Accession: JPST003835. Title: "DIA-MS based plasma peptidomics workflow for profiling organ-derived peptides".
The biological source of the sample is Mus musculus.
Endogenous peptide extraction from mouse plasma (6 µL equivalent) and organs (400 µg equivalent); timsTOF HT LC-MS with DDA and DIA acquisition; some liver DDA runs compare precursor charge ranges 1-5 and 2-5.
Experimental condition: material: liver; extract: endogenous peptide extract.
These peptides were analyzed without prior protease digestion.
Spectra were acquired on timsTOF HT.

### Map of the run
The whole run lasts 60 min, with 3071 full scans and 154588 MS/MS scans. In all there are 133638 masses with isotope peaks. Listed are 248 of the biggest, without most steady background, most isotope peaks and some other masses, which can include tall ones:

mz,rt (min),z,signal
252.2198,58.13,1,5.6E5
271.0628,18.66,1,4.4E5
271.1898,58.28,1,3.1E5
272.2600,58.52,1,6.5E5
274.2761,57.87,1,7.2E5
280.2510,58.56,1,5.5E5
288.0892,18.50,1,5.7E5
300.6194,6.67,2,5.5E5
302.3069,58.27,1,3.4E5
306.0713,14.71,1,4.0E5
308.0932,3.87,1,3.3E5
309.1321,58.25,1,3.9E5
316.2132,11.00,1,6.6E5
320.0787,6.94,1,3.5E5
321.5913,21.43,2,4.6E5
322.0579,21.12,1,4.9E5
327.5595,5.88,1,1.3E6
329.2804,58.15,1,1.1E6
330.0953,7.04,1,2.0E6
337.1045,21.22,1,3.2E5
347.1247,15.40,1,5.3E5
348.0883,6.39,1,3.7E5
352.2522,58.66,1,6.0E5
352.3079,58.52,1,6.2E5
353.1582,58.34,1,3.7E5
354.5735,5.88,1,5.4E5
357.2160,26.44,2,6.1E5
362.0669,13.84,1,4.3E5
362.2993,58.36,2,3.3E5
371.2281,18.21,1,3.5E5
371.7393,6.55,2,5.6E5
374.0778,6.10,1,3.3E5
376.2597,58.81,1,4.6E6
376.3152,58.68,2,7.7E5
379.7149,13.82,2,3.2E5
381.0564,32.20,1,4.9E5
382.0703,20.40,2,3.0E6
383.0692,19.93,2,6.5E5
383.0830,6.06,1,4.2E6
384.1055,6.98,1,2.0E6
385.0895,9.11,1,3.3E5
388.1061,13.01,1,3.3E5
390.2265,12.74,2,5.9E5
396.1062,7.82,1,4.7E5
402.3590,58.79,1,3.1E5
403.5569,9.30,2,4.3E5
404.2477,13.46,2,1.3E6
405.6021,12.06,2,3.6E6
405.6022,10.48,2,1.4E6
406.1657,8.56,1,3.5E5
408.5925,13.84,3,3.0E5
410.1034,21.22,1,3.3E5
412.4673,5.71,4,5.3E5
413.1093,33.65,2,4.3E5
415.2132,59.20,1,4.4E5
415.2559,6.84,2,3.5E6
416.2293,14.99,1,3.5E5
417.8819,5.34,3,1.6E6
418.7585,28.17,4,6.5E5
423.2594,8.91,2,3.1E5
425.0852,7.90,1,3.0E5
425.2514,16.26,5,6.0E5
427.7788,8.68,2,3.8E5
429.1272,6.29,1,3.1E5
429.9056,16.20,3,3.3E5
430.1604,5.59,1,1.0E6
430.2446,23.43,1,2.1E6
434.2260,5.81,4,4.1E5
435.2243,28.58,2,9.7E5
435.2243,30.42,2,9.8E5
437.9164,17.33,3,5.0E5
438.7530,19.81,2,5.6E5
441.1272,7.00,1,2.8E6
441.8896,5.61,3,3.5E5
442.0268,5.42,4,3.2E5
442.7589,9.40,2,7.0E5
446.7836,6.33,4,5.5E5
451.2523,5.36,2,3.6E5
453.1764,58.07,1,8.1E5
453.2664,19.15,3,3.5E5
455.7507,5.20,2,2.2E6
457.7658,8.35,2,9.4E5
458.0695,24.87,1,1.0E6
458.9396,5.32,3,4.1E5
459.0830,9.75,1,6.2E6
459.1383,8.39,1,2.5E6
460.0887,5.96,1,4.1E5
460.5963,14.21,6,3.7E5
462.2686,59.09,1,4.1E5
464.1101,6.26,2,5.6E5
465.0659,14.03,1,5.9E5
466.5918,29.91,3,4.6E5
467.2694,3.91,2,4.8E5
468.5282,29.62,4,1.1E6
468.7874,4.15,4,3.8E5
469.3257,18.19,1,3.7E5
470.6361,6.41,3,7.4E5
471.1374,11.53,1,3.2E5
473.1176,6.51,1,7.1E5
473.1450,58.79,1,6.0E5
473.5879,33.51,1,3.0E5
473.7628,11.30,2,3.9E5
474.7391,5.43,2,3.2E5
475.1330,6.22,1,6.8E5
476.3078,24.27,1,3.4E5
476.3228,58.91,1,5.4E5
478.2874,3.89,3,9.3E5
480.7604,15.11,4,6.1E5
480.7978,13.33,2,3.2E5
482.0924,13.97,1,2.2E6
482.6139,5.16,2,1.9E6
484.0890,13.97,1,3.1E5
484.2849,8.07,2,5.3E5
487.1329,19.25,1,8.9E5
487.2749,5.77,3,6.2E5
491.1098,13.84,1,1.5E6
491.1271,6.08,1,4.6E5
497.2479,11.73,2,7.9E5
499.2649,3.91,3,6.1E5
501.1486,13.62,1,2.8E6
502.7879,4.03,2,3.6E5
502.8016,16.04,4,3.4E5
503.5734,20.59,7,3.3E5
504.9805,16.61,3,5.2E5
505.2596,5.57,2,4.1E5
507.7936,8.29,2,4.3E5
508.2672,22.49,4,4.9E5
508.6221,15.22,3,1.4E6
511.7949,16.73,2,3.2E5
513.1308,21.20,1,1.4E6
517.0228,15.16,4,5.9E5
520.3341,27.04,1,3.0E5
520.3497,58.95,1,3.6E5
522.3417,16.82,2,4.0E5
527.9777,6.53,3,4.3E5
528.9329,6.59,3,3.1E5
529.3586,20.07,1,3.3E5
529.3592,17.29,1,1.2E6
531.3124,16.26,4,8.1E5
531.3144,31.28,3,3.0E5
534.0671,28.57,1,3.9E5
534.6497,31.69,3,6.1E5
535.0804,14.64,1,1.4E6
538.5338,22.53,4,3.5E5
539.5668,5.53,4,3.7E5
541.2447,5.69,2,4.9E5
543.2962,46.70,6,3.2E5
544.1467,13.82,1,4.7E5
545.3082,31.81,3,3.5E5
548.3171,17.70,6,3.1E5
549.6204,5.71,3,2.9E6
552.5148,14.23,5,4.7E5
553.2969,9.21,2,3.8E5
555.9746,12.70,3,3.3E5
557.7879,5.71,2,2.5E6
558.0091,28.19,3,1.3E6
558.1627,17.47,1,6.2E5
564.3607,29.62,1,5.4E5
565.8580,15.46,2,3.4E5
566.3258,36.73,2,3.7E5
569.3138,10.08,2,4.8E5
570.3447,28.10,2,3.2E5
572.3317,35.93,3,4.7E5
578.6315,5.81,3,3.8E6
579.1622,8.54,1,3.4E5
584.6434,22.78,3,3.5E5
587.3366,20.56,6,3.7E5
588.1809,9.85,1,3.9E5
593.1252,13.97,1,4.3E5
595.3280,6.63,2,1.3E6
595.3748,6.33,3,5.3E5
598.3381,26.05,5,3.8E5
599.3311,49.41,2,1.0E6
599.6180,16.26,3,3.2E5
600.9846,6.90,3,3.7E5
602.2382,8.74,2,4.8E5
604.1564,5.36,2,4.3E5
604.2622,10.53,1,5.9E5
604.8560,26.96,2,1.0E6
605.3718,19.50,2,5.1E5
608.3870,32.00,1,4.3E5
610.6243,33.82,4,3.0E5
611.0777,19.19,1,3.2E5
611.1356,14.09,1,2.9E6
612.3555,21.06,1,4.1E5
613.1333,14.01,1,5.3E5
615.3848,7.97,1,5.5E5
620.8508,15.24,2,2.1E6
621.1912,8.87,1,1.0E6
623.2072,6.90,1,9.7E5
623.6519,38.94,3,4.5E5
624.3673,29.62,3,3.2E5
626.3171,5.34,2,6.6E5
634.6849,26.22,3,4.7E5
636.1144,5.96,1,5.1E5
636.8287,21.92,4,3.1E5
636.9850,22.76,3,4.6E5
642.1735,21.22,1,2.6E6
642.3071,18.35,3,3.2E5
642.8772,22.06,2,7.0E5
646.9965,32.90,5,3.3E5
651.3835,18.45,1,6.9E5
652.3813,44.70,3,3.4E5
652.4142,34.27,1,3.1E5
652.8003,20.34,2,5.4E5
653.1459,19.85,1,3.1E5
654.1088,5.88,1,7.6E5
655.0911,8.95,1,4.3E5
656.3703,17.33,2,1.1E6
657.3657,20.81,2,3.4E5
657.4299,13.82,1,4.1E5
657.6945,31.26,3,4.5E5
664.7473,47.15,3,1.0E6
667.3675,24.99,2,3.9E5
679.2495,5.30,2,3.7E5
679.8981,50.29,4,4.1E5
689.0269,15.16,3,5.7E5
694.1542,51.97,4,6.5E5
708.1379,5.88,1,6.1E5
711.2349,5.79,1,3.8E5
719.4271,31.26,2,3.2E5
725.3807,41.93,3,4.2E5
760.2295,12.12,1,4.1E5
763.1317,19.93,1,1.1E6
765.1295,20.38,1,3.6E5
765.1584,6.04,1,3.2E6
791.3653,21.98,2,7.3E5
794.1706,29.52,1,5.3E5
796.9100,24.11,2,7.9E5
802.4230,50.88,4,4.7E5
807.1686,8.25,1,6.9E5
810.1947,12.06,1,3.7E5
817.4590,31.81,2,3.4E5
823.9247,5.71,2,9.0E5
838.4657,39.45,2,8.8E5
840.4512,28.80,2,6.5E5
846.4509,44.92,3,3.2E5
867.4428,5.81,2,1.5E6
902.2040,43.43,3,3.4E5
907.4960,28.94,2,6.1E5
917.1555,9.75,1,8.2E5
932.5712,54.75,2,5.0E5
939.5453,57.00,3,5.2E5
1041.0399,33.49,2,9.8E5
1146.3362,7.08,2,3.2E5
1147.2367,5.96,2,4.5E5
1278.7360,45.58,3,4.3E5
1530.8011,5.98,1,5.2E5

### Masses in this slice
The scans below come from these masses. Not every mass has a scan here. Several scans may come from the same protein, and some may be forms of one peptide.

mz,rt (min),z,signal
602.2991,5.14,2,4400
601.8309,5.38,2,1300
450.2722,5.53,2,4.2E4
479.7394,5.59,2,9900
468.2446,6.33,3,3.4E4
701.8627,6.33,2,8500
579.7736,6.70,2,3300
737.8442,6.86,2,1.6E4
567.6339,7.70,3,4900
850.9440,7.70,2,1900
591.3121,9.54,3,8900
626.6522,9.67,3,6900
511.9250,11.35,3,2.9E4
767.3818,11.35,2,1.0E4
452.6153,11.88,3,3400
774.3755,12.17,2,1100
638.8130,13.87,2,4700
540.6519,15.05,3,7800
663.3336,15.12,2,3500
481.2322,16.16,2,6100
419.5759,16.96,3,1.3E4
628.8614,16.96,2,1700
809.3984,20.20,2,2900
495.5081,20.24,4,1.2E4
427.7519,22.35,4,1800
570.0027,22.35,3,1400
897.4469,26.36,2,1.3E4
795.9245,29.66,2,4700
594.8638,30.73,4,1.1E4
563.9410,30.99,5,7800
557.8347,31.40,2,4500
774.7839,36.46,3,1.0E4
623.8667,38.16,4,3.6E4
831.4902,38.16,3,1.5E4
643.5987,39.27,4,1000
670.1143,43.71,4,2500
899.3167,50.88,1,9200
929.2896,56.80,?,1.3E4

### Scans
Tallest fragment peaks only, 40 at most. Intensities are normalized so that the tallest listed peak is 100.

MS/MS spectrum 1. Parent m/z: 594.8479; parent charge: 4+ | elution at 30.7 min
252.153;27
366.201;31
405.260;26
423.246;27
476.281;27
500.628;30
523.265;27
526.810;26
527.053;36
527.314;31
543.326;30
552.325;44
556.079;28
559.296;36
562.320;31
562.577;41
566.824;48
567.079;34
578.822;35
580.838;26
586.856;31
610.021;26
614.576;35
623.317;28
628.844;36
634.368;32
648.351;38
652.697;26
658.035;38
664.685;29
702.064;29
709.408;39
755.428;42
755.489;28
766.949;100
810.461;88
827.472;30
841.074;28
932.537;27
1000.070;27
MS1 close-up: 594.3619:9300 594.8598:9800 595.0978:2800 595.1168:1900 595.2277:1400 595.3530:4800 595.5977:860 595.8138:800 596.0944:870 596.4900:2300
Suggested sequence: IHKQHLSPVDTAYFRKPLLL
Posterior probability: 60%
Assignments: y9-NH3++ 552.325 | b11++ 628.844 | y18+++ 709.408 | y13++ 766.949 | y14++ 810.461

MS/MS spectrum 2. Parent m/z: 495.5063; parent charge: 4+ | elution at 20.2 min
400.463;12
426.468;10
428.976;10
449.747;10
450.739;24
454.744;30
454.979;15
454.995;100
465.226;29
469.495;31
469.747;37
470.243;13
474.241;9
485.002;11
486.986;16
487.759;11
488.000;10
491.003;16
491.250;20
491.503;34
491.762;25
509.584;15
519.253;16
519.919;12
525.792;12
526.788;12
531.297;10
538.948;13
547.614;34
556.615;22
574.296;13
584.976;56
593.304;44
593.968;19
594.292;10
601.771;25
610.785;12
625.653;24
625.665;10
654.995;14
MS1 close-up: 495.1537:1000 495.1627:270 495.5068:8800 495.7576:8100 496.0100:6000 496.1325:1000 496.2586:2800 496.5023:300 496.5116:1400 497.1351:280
Suggested sequence: SPWRRMDASDRGRLLY
Posterior probability: 60%
Assignments: b7++ 465.226 | prec-H2O++++ 491.003 | prec-NH3++++ 491.250 | prec-NH3++++ iso1 491.503 | y9++ 525.792 | y10-H2O++ 574.296 | b10++ 601.771

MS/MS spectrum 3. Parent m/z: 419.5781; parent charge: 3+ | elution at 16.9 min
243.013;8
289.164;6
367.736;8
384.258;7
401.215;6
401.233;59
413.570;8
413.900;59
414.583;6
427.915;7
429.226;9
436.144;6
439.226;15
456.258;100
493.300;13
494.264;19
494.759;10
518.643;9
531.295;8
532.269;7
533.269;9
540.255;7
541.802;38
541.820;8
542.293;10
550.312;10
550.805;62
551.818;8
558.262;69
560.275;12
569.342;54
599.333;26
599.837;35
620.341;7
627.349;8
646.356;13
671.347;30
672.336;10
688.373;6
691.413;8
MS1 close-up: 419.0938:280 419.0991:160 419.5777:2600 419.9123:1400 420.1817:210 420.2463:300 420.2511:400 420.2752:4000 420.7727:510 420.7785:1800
Suggested sequence: RLADLIERDR
Posterior probability: 99%
Assignments: y6++ 401.233 | prec-H2O+++ 413.570 | prec-NH3+++ 413.900 | y3-NH3 429.226 | b4-NH3 439.226 | b4 456.258 | y8++ 494.264 | b9++ 541.802 | y9-NH3++ 542.293 | y9++ 550.805 | y4-NH3 558.262 | b5 569.342 | y5-NH3 671.347 | y5 688.373

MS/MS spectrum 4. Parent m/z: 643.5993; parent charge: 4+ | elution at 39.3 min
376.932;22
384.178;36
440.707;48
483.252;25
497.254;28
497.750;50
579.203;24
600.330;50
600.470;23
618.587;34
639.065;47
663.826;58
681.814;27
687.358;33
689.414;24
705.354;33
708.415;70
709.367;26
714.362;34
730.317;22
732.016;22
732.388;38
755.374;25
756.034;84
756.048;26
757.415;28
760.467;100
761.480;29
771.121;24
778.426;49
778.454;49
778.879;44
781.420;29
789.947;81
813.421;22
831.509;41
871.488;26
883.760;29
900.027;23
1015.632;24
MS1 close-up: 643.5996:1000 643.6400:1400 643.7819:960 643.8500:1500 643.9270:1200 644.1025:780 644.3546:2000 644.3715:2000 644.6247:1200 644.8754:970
Suggested sequence: THYNLHNLYGLTEAIASSRALVK
Posterior probability: 90%
Assignments: b7++ 440.707 | b8++ 497.254 | b11++ 663.826 | b12-H2O++ 705.354 | y14++ 708.415 | b12++ 714.362 | y7 760.467 | y21+++ 778.426 | b13++ 778.879 | y15++ 789.947 | y8 831.509 | y10 1015.632

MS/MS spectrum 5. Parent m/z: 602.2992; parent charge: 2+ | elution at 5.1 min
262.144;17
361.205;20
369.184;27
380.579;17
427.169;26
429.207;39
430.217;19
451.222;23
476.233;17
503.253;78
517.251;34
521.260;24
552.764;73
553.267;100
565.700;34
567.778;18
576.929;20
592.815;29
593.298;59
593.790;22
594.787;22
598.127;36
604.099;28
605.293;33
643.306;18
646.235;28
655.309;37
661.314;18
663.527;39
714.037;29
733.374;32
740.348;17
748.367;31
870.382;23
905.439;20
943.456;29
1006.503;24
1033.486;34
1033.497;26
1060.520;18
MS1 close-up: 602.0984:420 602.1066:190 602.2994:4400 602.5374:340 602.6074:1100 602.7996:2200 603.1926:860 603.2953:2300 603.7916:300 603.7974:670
Suggested sequence: VAEGNKEDVDK
Posterior probability: 99%
Assignments: y2 262.144 | y3 361.205 | y4 476.233 | y9++ 517.251 | y10++ 552.764 | y10++ iso1 553.267 | prec-H2O++ 593.298 | prec-NH3++ 593.790 | y6 733.374 | y9 1033.486

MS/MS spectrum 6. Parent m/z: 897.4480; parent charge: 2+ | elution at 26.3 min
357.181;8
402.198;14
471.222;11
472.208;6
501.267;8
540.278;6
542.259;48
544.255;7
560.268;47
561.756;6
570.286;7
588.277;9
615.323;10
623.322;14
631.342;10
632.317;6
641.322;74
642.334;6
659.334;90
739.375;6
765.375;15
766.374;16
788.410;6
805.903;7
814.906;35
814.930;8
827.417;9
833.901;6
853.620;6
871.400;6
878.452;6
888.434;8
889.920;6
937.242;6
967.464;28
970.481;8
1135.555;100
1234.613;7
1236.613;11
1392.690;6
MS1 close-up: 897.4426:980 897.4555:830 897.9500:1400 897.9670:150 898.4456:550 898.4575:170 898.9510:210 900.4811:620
Suggested sequence: SAAATSAVPAPNHQPEVF
Posterior probability: 90%
Assignments: b5 402.198 | b6-H2O 471.222 | b7-H2O 542.259 | b7 560.268 | a8 631.342 | b8-H2O 641.322 | b8 659.334 | b16++ 765.375 | b17-H2O++ 805.903 | b17++ 814.906 | b10 827.417 | prec-H2O++ 888.434 | y8 967.464 | y10 1135.555 | y11 1234.613 | y13 1392.690

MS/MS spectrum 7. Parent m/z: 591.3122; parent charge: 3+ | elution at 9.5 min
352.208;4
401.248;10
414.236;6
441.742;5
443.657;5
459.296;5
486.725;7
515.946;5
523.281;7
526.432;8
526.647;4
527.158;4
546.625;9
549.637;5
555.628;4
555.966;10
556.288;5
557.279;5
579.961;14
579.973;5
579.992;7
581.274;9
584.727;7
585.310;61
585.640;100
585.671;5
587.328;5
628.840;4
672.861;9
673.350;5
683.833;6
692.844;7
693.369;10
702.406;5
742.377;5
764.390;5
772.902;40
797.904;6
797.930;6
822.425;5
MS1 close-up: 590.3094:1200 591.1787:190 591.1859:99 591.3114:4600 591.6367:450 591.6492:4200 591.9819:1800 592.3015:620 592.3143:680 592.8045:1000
Suggested sequence: QVAEGNKEDVDKAVKAA
Posterior probability: 99%
Assignments: y8++ 401.248 | VDKA internal 414.236 | y5 459.296 | y10++ 523.281 | b6-H2O 581.274 | prec-H2O+++ 585.310 | prec-NH3+++ 585.640 | y11++ 587.328 | y13++ 672.861 | b13-H2O++ 683.833 | b13++ 692.844 | y7 702.406 | b14++ 742.377 | y15-NH3++ 764.390 | y15++ 772.902 | b15-NH3++ 797.904 | y16++ 822.425

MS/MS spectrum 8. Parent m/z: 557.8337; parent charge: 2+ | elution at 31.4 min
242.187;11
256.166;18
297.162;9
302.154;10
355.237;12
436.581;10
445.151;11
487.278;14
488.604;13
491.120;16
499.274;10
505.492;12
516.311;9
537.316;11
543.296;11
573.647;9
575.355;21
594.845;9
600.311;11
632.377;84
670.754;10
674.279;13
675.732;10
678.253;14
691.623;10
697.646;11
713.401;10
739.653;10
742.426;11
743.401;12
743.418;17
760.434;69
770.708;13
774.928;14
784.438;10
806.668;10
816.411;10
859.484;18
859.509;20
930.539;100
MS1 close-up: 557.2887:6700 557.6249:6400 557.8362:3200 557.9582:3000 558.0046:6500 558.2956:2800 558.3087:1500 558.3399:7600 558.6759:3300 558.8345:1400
Suggested sequence: AIAVQGPFIKA
Posterior probability: 99%
Assignments: IK internal 242.187 | b3 256.166 | b4 355.237 | y5 575.355 | y6 632.377 | y7-NH3 743.401 | y7 760.434 | b8 784.438 | y8 859.509 | y9 930.539

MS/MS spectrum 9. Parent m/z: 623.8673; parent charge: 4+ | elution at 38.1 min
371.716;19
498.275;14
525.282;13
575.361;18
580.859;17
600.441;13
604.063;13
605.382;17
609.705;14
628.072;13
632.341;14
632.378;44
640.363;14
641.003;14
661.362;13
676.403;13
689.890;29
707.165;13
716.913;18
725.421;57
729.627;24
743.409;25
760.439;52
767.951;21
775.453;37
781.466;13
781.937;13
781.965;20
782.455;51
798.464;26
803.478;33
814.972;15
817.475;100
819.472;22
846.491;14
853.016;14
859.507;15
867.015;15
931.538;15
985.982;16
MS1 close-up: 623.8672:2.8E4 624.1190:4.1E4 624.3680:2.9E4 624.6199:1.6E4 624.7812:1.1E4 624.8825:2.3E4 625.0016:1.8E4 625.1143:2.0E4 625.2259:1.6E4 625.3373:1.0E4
Against scan 8, the neutral mass is about 1377.79 Da heavier. Recurring here: that scan's y5, y6, y7 and y8.
Suggested sequence: VAALPRGSRVEIEAIAVQGPFIKA
Posterior probability: 90%
Assignments: y5 575.361 | y6 632.378 | b13++ 689.890 | b14-NH3++ 716.913 | b14++ 725.421 | y14++ 743.409 | y7 760.439 | b15++ 781.965 | y23+++ 798.464 | b16++ 817.475 | y8 859.507 | b17++ 867.015

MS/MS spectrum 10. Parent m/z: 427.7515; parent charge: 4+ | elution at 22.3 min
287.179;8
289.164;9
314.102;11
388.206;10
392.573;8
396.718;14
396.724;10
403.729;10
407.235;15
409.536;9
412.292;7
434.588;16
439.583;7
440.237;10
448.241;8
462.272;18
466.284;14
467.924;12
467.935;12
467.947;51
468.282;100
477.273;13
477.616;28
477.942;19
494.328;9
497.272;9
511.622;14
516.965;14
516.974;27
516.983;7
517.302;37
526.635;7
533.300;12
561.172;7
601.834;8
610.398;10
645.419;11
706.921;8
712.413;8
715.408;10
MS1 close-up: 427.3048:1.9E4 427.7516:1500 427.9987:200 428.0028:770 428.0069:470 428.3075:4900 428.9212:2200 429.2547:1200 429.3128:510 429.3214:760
Suggested sequence: RAHVRGDTVARPLFL
Posterior probability: 90%
Assignments: b7-NH3++ 388.206 | b7++ 396.718 | b11+++ 407.235 | b12+++ 439.583 | b13+++ 477.273 | b11-NH3++ 601.834 | y5 645.419 | b13++ 715.408

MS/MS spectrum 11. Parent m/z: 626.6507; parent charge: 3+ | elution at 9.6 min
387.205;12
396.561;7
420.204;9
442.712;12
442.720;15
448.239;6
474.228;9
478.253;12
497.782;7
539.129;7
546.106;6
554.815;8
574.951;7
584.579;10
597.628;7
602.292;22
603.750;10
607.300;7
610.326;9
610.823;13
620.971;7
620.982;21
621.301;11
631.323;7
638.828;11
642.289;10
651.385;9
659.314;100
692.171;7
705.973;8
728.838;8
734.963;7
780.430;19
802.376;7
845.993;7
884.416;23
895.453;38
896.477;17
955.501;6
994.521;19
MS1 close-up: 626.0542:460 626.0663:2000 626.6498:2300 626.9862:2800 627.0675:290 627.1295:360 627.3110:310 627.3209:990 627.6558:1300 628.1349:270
Suggested sequence: SRTEQGPQVDETQFKK
Posterior probability: 99%
Assignments: b8++ 442.712 | b4 474.228 | b5 602.292 | y10++ 610.326 | y10++ iso1 610.823 | prec-NH3+++ 620.971 | prec-NH3+++ iso1 621.301 | y11++ 638.828 | b6-NH3 642.289 | y5 651.385 | b6 659.314 | b13++ 728.838 | y6 780.430 | b14++ 802.376 | b8 884.416 | y7 895.453 | y8 994.521

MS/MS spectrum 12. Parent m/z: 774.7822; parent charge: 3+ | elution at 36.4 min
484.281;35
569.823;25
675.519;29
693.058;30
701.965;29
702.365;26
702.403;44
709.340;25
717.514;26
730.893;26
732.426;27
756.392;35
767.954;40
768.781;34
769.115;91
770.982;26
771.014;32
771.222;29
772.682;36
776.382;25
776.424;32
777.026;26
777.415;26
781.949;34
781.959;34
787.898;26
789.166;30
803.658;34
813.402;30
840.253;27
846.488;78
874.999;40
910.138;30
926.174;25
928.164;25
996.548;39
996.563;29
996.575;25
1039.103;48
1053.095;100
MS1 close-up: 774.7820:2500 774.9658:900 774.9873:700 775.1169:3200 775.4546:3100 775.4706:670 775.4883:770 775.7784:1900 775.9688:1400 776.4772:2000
Suggested sequence: ALPRGSRVEIEAIAVQGPFIKA
Posterior probability: 60%
Assignments: b14++ 732.426 | prec-H2O+++ 768.781 | prec-NH3+++ 769.115 | b15++ 781.959 | b19++ 996.548 | b20++ 1053.095

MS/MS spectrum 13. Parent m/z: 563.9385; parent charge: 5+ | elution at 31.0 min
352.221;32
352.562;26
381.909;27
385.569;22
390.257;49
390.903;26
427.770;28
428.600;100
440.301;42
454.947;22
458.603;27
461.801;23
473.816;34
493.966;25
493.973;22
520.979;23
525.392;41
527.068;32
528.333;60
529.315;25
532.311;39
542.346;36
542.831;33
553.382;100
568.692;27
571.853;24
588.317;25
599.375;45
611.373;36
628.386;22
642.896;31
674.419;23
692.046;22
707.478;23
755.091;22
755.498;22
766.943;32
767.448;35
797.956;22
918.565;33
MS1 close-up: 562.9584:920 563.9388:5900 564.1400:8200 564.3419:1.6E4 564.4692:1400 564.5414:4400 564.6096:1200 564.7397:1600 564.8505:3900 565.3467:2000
Suggested sequence: RVLAIHKQHLSPVDTAYFRKPLLL
Posterior probability: 60%
Assignments: b11+++ 428.600 | b4 440.301 | b13+++ 493.966 | b14+++ 532.311 | b5 553.382 | y10++ 611.373 | y19+++ 755.091 | y13++ 766.943 | y13++ iso1 767.448 | b14++ 797.956

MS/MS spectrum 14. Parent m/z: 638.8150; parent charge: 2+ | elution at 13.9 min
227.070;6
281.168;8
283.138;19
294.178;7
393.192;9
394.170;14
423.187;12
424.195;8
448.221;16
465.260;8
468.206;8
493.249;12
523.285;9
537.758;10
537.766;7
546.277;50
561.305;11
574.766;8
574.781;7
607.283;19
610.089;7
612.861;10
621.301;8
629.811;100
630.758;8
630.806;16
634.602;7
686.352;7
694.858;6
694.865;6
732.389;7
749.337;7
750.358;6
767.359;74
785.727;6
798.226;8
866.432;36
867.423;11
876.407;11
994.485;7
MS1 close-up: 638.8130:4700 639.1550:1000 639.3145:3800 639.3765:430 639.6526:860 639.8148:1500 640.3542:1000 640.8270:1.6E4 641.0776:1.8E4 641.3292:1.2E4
Suggested sequence: QGPQVDETQFK
Posterior probability: 99%
Assignments: b3 283.138 | y2 294.178 | b4-H2O 393.192 | b4-NH3 394.170 | b5-NH3 493.249 | y4 523.285 | y9-NH3++ 537.758 | y9++ 546.277 | y10++ 574.781 | b6-H2O 607.283 | prec-H2O++ 629.811 | y6-H2O 749.337 | y6 767.359 | y7 866.432 | y8 994.485

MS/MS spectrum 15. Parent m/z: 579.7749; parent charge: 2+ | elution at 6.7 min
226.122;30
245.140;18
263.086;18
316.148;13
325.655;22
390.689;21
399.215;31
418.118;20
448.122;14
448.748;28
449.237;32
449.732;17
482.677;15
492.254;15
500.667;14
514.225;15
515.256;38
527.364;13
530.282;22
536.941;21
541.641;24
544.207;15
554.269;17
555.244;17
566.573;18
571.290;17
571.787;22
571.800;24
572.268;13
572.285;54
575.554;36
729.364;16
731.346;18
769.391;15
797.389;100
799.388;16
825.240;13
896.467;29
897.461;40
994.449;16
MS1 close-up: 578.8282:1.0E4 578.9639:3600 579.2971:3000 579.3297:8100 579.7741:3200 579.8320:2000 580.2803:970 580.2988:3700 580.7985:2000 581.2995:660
Suggested sequence: RTEQGPQVDE
Posterior probability: 90%
Assignments: y2 263.086 | b7-NH3++ 390.689 | b4 515.256 | b5-H2O 554.269 | b5-NH3 555.244 | b5 572.285 | a7 769.391 | b7 797.389 | b8 896.467 | b9-NH3 994.449

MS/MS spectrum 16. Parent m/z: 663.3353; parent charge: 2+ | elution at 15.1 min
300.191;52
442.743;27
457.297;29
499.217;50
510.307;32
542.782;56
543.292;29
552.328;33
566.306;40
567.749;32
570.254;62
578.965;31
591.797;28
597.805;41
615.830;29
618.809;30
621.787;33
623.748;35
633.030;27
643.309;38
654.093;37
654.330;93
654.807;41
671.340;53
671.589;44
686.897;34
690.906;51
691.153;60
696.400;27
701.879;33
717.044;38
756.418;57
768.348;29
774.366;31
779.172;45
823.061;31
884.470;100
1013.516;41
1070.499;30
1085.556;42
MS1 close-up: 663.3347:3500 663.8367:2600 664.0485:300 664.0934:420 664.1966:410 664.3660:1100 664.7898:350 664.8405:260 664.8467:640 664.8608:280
Suggested sequence: (ac)-AQAEGAYHRPLA
Posterior probability: 99%
Assignments: y3 300.191 | y8++ 442.743 | b5 499.217 | y10++ 542.782 | b6 570.254 | y11-H2O++ 597.805 | b11++ 618.809 | prec-H2O++ 654.330 | y6 756.418 | y8 884.470 | y9 1013.516

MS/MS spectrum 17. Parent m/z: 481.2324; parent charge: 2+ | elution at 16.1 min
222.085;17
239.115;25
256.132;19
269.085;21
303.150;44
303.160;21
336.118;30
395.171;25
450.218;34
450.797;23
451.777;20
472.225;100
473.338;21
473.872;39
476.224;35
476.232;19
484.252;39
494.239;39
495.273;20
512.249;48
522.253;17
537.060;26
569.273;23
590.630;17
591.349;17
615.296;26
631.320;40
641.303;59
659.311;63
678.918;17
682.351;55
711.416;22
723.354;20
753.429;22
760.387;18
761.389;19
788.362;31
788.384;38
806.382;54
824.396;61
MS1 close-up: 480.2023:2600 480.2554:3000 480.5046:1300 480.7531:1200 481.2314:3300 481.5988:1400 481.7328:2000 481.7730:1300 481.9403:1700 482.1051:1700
Suggested sequence: HTSSVFFH
Posterior probability: 99%
Assignments: b2 239.115 | y2 303.150 | b4-H2O 395.171 | y3 450.218 | prec-H2O++ 472.225 | a5 484.252 | b5-H2O 494.239 | b5 512.249 | a6 631.320 | b6-H2O 641.303 | b6 659.311 | y6 723.354 | b7-H2O 788.362 | b7 806.382 | y7 824.396

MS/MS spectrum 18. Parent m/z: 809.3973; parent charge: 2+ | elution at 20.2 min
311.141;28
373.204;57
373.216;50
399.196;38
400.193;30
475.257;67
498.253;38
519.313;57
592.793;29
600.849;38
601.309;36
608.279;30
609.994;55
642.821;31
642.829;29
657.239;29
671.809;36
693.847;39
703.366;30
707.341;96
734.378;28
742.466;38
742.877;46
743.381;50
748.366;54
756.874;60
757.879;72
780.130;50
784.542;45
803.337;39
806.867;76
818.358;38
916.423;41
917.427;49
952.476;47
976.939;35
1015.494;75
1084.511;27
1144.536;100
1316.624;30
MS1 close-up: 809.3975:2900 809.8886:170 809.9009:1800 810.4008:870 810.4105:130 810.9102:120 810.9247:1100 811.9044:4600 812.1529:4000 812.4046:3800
Suggested sequence: LKDSEEDVVETPAVS
Posterior probability: 90%
Assignments: y4 373.204 | b13++ 707.341 | b14-NH3++ 748.366 | b14++ 756.874 | b8 916.423 | b9 1015.494 | b10 1144.536

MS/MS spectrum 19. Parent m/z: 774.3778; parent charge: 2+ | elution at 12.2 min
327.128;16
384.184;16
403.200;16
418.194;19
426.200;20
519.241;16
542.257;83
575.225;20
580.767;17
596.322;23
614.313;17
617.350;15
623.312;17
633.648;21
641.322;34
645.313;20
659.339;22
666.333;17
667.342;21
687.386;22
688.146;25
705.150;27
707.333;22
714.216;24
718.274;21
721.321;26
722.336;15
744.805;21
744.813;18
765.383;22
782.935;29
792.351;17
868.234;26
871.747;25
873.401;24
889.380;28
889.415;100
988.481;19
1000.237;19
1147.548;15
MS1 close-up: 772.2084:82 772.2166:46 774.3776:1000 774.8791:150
Relative to scan 6, the neutral mass is about 246.14 Da lighter. Recurring here: that scan's b8. Shifted by that mass: that scan's y8 to 721.321 (y6 here), y10 to 889.415 (y8 here), y11 to 988.481 (y9 here).
Suggested sequence: SAAATSAVPAPNHQPE
Posterior probability: 90%
Assignments: b5-H2O 384.184 | b7-H2O 542.257 | b8-H2O 641.322 | b8 659.339 | y6 721.321 | y15-NH3++ 722.336 | prec-H2O++ 765.383 | y7 792.351 | y8 889.415 | y9 988.481

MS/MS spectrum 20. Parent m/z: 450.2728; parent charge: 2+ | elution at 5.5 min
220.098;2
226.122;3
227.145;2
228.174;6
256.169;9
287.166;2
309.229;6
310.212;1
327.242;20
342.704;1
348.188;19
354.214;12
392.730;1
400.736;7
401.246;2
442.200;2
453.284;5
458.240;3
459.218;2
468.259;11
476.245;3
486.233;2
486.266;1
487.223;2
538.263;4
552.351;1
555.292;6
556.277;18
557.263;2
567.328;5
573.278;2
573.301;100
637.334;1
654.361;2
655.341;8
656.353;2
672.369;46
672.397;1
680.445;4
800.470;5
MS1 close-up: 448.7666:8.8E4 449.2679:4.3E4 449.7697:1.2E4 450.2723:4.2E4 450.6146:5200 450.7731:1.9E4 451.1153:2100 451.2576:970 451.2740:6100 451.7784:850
Suggested sequence: VKVPQKNS
Posterior probability: 99%
Assignments: b2 228.174 | b3-H2O 309.229 | b3-NH3 310.212 | b3 327.242 | y3 348.188 | PQK internal 354.214 | y7++ 400.736 | KVPQ internal 453.284 | y4-H2O 458.240 | y4-NH3 459.218 | PQKN internal 468.259 | y4 476.245 | b5 552.351 | y5-H2O 555.292 | y5-NH3 556.277 | y5 573.301 | y6-H2O 654.361 | y6-NH3 655.341 | y6 672.369 | b6 680.445 | y7 800.470

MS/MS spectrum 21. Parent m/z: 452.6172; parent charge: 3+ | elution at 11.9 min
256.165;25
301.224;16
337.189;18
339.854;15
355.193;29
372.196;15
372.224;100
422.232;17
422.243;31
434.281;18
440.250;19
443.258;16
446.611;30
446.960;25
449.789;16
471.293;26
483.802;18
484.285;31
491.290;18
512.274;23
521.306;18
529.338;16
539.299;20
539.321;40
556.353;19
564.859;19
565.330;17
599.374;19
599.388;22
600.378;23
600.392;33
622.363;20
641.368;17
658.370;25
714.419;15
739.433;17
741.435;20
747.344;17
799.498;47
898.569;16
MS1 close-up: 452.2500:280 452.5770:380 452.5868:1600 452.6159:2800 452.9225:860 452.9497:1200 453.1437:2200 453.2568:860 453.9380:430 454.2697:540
Suggested sequence: EVKTVTVKVPQK
Posterior probability: 99%
Assignments: y3-NH3 355.193 | y3 372.224 | b4-H2O 440.250 | prec-H2O+++ 446.611 | y8++ 449.789 | y4 471.293 | b9-H2O++ 483.802 | b5-H2O 539.321 | y5 599.388 | b6 658.370 | b7-H2O 739.433 | y7 799.498 | y8 898.569

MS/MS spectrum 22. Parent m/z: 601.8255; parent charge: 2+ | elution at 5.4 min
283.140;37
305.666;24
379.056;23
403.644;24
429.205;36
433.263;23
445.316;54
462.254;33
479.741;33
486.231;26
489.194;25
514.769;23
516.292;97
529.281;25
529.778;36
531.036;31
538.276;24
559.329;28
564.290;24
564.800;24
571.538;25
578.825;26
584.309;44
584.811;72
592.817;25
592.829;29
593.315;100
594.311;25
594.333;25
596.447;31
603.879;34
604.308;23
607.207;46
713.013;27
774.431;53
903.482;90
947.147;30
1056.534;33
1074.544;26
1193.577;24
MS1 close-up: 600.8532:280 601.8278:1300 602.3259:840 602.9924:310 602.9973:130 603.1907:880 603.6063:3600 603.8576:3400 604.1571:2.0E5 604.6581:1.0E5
Suggested sequence: GNKEDVDKAVK
Posterior probability: 99%
Assignments: b3-NH3 283.140 | b4 429.205 | y4 445.316 | y9++ 516.292 | y10-NH3++ 564.800 | prec-H2O++ 592.817 | prec-NH3++ 593.315 | y7 774.431 | y8 903.482 | b10 1056.534

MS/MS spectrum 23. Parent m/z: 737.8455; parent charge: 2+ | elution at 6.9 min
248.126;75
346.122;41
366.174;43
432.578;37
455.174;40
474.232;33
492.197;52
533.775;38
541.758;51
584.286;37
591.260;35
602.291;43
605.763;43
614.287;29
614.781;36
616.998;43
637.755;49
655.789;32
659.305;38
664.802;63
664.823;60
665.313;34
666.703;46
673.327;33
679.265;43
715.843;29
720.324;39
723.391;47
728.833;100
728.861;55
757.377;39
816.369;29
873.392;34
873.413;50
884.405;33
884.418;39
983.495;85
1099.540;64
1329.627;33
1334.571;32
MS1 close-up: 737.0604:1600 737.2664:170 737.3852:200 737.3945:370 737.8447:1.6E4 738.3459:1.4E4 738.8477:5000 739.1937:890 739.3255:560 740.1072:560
Compared with scan 11, the neutral mass is about 403.25 Da lighter. Shared peaks include that scan's b4, b5, b6 and b8. Shifted by that mass: that scan's y5 to 248.126 (y2 here), y7 to 492.197 (y4 here), y8 to 591.260 (y5 here).
Suggested sequence: SRTEQGPQVDETQ
Posterior probability: 99%
Assignments: y2 248.126 | DET internal 346.122 | b4 474.232 | y4 492.197 | b5-H2O 584.286 | y5 591.260 | b5 602.291 | b11-NH3++ 605.763 | b11++ 614.287 | b6 659.305 | b12++ 664.802 | prec-H2O++ 728.833 | y7 816.369 | y8 873.392 | b8 884.418 | b9 983.495

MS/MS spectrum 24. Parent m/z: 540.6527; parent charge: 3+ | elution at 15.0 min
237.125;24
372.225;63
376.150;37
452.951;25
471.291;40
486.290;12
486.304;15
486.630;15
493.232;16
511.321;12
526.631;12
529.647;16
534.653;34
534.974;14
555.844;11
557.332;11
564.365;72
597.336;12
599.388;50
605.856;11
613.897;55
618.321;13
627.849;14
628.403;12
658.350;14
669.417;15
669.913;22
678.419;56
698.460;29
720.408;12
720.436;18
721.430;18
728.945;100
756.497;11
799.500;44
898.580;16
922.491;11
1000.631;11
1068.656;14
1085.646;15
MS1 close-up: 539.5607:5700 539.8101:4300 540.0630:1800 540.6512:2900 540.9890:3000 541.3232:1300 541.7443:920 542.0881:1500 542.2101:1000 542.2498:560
Compared with scan 21, this peptide measures about 264.11 Da heavier. Recurring here: scan 21's y3, y4, y5, y7 and y8. Shifted by that mass: that scan's b6 to 922.491 (b8 here).
Suggested sequence: YTEVKTVTVKVPQK
Posterior probability: 99%
Assignments: a2 237.125 | y3 372.225 | b3-H2O 376.150 | y4 471.291 | b4 493.232 | prec-H2O+++ 534.653 | prec-NH3+++ 534.974 | y10-NH3++ 555.844 | y10++ 564.365 | y5 599.388 | y11++ 613.897 | y12-H2O++ 669.417 | y12-NH3++ 669.913 | y12++ 678.419 | y6 698.460 | y13-NH3++ 720.436 | y13++ 728.945 | y7 799.500 | y8 898.580 | b8 922.491

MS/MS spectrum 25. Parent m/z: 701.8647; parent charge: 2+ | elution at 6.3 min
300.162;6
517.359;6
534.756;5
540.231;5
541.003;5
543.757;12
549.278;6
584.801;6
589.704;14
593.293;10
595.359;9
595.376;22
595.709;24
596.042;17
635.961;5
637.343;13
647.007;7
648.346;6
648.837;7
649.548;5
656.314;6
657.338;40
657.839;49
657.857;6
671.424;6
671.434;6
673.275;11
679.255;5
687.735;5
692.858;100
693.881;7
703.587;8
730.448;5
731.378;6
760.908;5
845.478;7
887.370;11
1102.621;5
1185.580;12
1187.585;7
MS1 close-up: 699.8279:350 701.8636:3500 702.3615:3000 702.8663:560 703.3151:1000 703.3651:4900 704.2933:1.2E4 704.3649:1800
Suggested sequence: EGNKEDVDKAVKA
Posterior probability: 99%
Assignments: b10-H2O++ 534.756 | b10++ 543.757 | b11++ 593.293 | y12++ 637.343 | b12-H2O++ 648.346 | b12-NH3++ 648.837 | b12++ 657.338 | b12++ iso1 657.839 | b6 673.275 | prec-H2O++ 692.858 | y7 730.448 | y8 845.478 | b8 887.370 | y10 1102.621 | b11 1185.580

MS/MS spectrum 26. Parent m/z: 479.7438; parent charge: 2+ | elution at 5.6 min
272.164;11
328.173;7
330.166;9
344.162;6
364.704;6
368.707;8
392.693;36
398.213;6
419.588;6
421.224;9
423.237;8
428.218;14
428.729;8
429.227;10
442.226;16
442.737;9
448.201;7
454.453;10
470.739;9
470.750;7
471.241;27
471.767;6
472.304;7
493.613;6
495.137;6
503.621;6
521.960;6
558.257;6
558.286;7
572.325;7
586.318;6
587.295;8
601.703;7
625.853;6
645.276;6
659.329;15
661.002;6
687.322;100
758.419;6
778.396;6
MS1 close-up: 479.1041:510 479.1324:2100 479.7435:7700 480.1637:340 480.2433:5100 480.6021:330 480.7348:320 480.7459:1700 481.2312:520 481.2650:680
Suggested sequence: YTRHEPVG
Posterior probability: 99%
Assignments: y3 272.164 | b5++ 344.162 | b6++ 392.693 | y7++ 398.213 | b3 421.224 | b7++ 442.226 | prec-H2O++ 470.739 | b4 558.286 | a5 659.329 | b5 687.322 | y7-NH3 778.396

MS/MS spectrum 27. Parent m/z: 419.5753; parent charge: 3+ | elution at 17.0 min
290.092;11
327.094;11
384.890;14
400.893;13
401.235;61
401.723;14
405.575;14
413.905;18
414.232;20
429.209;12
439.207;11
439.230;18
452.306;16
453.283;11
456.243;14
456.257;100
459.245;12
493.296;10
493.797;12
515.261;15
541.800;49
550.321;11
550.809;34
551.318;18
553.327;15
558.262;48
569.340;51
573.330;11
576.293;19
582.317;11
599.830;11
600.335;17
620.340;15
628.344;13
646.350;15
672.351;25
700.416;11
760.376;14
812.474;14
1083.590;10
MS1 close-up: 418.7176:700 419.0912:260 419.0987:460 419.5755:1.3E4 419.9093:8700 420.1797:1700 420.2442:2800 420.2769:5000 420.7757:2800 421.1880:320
Same precursor as scan 3 and at about the same time. Recurring here: scan 3's b4, b5, b9++, y6++ and y9++.
Suggested sequence: RLADLIERDR
Posterior probability: 90%
Assignments: y6++ 401.235 | b4-NH3 439.230 | b4 456.257 | b9++ 541.800 | y9++ 550.809 | y4-NH3 558.262 | b5 569.340 | y9-NH3 1083.590

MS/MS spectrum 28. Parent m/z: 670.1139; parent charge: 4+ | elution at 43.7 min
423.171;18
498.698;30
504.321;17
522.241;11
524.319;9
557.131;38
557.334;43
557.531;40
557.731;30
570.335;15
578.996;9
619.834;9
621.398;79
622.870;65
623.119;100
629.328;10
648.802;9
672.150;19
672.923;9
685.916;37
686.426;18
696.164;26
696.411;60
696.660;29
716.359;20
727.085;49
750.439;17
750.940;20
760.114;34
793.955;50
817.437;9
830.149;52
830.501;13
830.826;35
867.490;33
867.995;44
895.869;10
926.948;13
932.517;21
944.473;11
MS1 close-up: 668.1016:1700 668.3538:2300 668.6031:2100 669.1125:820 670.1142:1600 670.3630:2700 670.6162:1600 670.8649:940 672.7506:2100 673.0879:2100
Suggested sequence: APSPLYSVEFSEEPFGVIVRRKLG
Posterior probability: 90%
Assignments: y11++ 621.398 | b6 629.328 | y12++ 685.916 | b7 716.359 | y13++ 750.439 | y13++ iso1 750.940 | y14++ 793.955 | y15++ 867.490 | y15++ iso1 867.995 | b9 944.473

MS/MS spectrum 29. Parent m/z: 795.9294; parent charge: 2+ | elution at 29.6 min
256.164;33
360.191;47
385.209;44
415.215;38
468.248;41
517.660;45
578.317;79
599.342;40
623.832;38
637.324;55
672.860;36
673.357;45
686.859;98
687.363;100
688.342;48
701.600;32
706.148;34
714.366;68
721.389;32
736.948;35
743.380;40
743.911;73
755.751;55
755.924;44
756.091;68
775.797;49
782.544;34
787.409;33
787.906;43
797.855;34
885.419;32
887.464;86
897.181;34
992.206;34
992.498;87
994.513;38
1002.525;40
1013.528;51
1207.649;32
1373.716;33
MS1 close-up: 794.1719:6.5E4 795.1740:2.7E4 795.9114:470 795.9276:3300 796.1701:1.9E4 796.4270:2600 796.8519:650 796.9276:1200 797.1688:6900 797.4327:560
Suggested sequence: AALETLDNGKPYVIS
Posterior probability: 99%
Assignments: b3 256.164 | PYV internal 360.191 | b4 385.209 | ALET internal 415.215 | b5-H2O 468.248 | y5 578.317 | b6 599.342 | b12++ 637.324 | b13++ 686.859 | b13++ iso1 687.363 | b7 714.366 | prec-NH3++ 787.409 | prec-NH3++ iso1 787.906 | b9 885.419 | y9 992.498 | b10 1013.528

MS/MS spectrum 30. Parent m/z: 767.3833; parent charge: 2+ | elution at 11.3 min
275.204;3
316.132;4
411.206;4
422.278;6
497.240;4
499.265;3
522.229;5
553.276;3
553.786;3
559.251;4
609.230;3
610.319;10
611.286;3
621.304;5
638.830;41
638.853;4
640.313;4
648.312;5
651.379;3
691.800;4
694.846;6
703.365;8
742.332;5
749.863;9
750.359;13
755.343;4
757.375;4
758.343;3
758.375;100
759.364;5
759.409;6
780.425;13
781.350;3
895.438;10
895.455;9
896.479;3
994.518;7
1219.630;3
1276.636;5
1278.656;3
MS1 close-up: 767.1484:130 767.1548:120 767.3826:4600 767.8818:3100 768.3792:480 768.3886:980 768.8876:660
Against scan 11, the neutral mass is about 344.18 Da lighter. Shared peaks include that scan's y5, y6, y7, y8, y10++ and y11++.
Suggested sequence: EQGPQVDETQFKK
Posterior probability: 99%
Assignments: y2 275.204 | y3 422.278 | b5-H2O 522.229 | y9-NH3++ 553.276 | y10++ 610.319 | b6-H2O 621.304 | y11++ 638.830 | y5 651.379 | prec-H2O++ 758.375 | y6 780.425 | y7 895.455 | y8 994.518 | y10 1219.630 | y11 1276.636

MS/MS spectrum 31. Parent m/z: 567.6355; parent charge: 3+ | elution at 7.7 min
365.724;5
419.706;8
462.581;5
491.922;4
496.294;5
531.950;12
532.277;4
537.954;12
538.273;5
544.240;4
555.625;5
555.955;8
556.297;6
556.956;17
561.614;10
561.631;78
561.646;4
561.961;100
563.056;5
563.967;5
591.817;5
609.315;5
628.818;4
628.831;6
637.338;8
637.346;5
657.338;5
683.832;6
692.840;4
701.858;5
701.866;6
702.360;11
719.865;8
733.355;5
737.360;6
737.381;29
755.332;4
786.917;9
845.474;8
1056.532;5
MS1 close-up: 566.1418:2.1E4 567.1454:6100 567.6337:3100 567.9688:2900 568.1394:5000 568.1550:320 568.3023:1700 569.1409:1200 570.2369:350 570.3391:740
Compared with scan 7, the neutral mass is about 71.03 Da lighter. Shared peaks include that scan's b13++. Shifted by that mass, divided by the ion's charge: scan 7's y8++ to 365.724 (y7++ here), y13++ to 637.338 (y12++ here), y15++ to 737.381 (y14++ here), y16++ to 786.917 (y15++ here).
Suggested sequence: QVAEGNKEDVDKAVKA
Posterior probability: 90%
Assignments: y7++ 365.724 | b8-H2O++ 419.706 | y14+++ 491.922 | prec-H2O+++ 561.631 | prec-NH3+++ 561.961 | y12-NH3++ 628.831 | y12++ 637.338 | b13-H2O++ 683.832 | b13++ 692.840 | y13++ 701.866 | y14++ 737.381 | y15++ 786.917 | y8 845.474

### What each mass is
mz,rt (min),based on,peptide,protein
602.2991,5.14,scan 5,VAEGNKEDVDK,Aldh2
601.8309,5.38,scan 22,GNKEDVDKAVK,Aldh2
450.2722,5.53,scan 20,VKVPQKNS,Aldh2
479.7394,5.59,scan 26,YTRHEPVG,Aldh2
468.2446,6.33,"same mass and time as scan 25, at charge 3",EGNKEDVDKAVKA,Aldh2
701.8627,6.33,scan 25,EGNKEDVDKAVKA,Aldh2
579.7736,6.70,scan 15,RTEQGPQVDE,Aldh2
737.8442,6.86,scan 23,SRTEQGPQVDETQ,Aldh2
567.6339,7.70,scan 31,QVAEGNKEDVDKAVKA,Aldh2
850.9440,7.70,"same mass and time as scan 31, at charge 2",QVAEGNKEDVDKAVKA,Aldh2
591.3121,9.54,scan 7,QVAEGNKEDVDKAVKAA,Aldh2
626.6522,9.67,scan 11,SRTEQGPQVDETQFKK,Aldh2
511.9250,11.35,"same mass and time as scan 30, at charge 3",EQGPQVDETQFKK,Aldh2
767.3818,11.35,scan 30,EQGPQVDETQFKK,Aldh2
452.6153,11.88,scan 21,EVKTVTVKVPQK,Aldh2
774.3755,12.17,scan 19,SAAATSAVPAPNHQPE,Aldh2
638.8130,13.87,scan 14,QGPQVDETQFK,Aldh2
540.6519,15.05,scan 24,YTEVKTVTVKVPQK,Aldh2
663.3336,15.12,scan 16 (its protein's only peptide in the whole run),(ac)-AQAEGAYHRPLA,Use1 (rests on one peptide)
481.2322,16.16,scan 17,HTSSVFFH,Agxt2
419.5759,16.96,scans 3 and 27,RLADLIERDR,Aldh2
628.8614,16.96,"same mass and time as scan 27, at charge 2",RLADLIERDR,Aldh2
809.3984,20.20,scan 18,LKDSEEDVVETPAVS,Dbt
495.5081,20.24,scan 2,SPWRRMDASDRGRLLY (uncertain),"Aldh2, if the peptide is right"
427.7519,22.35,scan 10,RAHVRGDTVARPLFL,Gaa
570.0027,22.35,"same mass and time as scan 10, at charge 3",RAHVRGDTVARPLFL,Gaa
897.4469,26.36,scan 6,SAAATSAVPAPNHQPEVF,Aldh2
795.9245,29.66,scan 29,AALETLDNGKPYVIS,Aldh2
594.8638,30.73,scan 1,IHKQHLSPVDTAYFRKPLLL (uncertain),"Agxt2, if the peptide is right"
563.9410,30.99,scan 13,RVLAIHKQHLSPVDTAYFRKPLLL (uncertain),"Agxt2, if the peptide is right"
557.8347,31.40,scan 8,AIAVQGPFIKA,Rida
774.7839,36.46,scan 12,ALPRGSRVEIEAIAVQGPFIKA (uncertain),"Rida, if the peptide is right"
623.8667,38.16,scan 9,VAALPRGSRVEIEAIAVQGPFIKA,Rida
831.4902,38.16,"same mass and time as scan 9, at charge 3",VAALPRGSRVEIEAIAVQGPFIKA,Rida
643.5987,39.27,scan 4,THYNLHNLYGLTEAIASSRALVK,Gaa
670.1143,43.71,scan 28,APSPLYSVEFSEEPFGVIVRRKLG,Gaa
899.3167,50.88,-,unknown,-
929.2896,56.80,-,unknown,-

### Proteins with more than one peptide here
- Scans 3, 5, 6, 7, 11, 14, 15, 19, 20, 21, 22, 23, 24, 25, 26, 27, 29, 30 and 31: 18 peptides of Aldehyde dehydrogenase, mitochondrial (Aldh2, P47738). These scans cover residues 20-37, 69-85, 109-118, 122-136, 172-179, 356-371 and 504-519 of its 519 residues. Scan 2 may belong here too.
- Scans 4, 10 and 28: 3 peptides of Lysosomal alpha-glucosidase (Gaa, P70699). These scans cover residues 204-227, 567-589 and 715-729 of its 953 residues.
- Scans 8 and 9: 2 peptides of 2-iminobutanoate/2-iminopropanoate deaminase (Rida, P52760). These scans cover residues 112-135 of its 135 residues. Scan 12 may belong here too.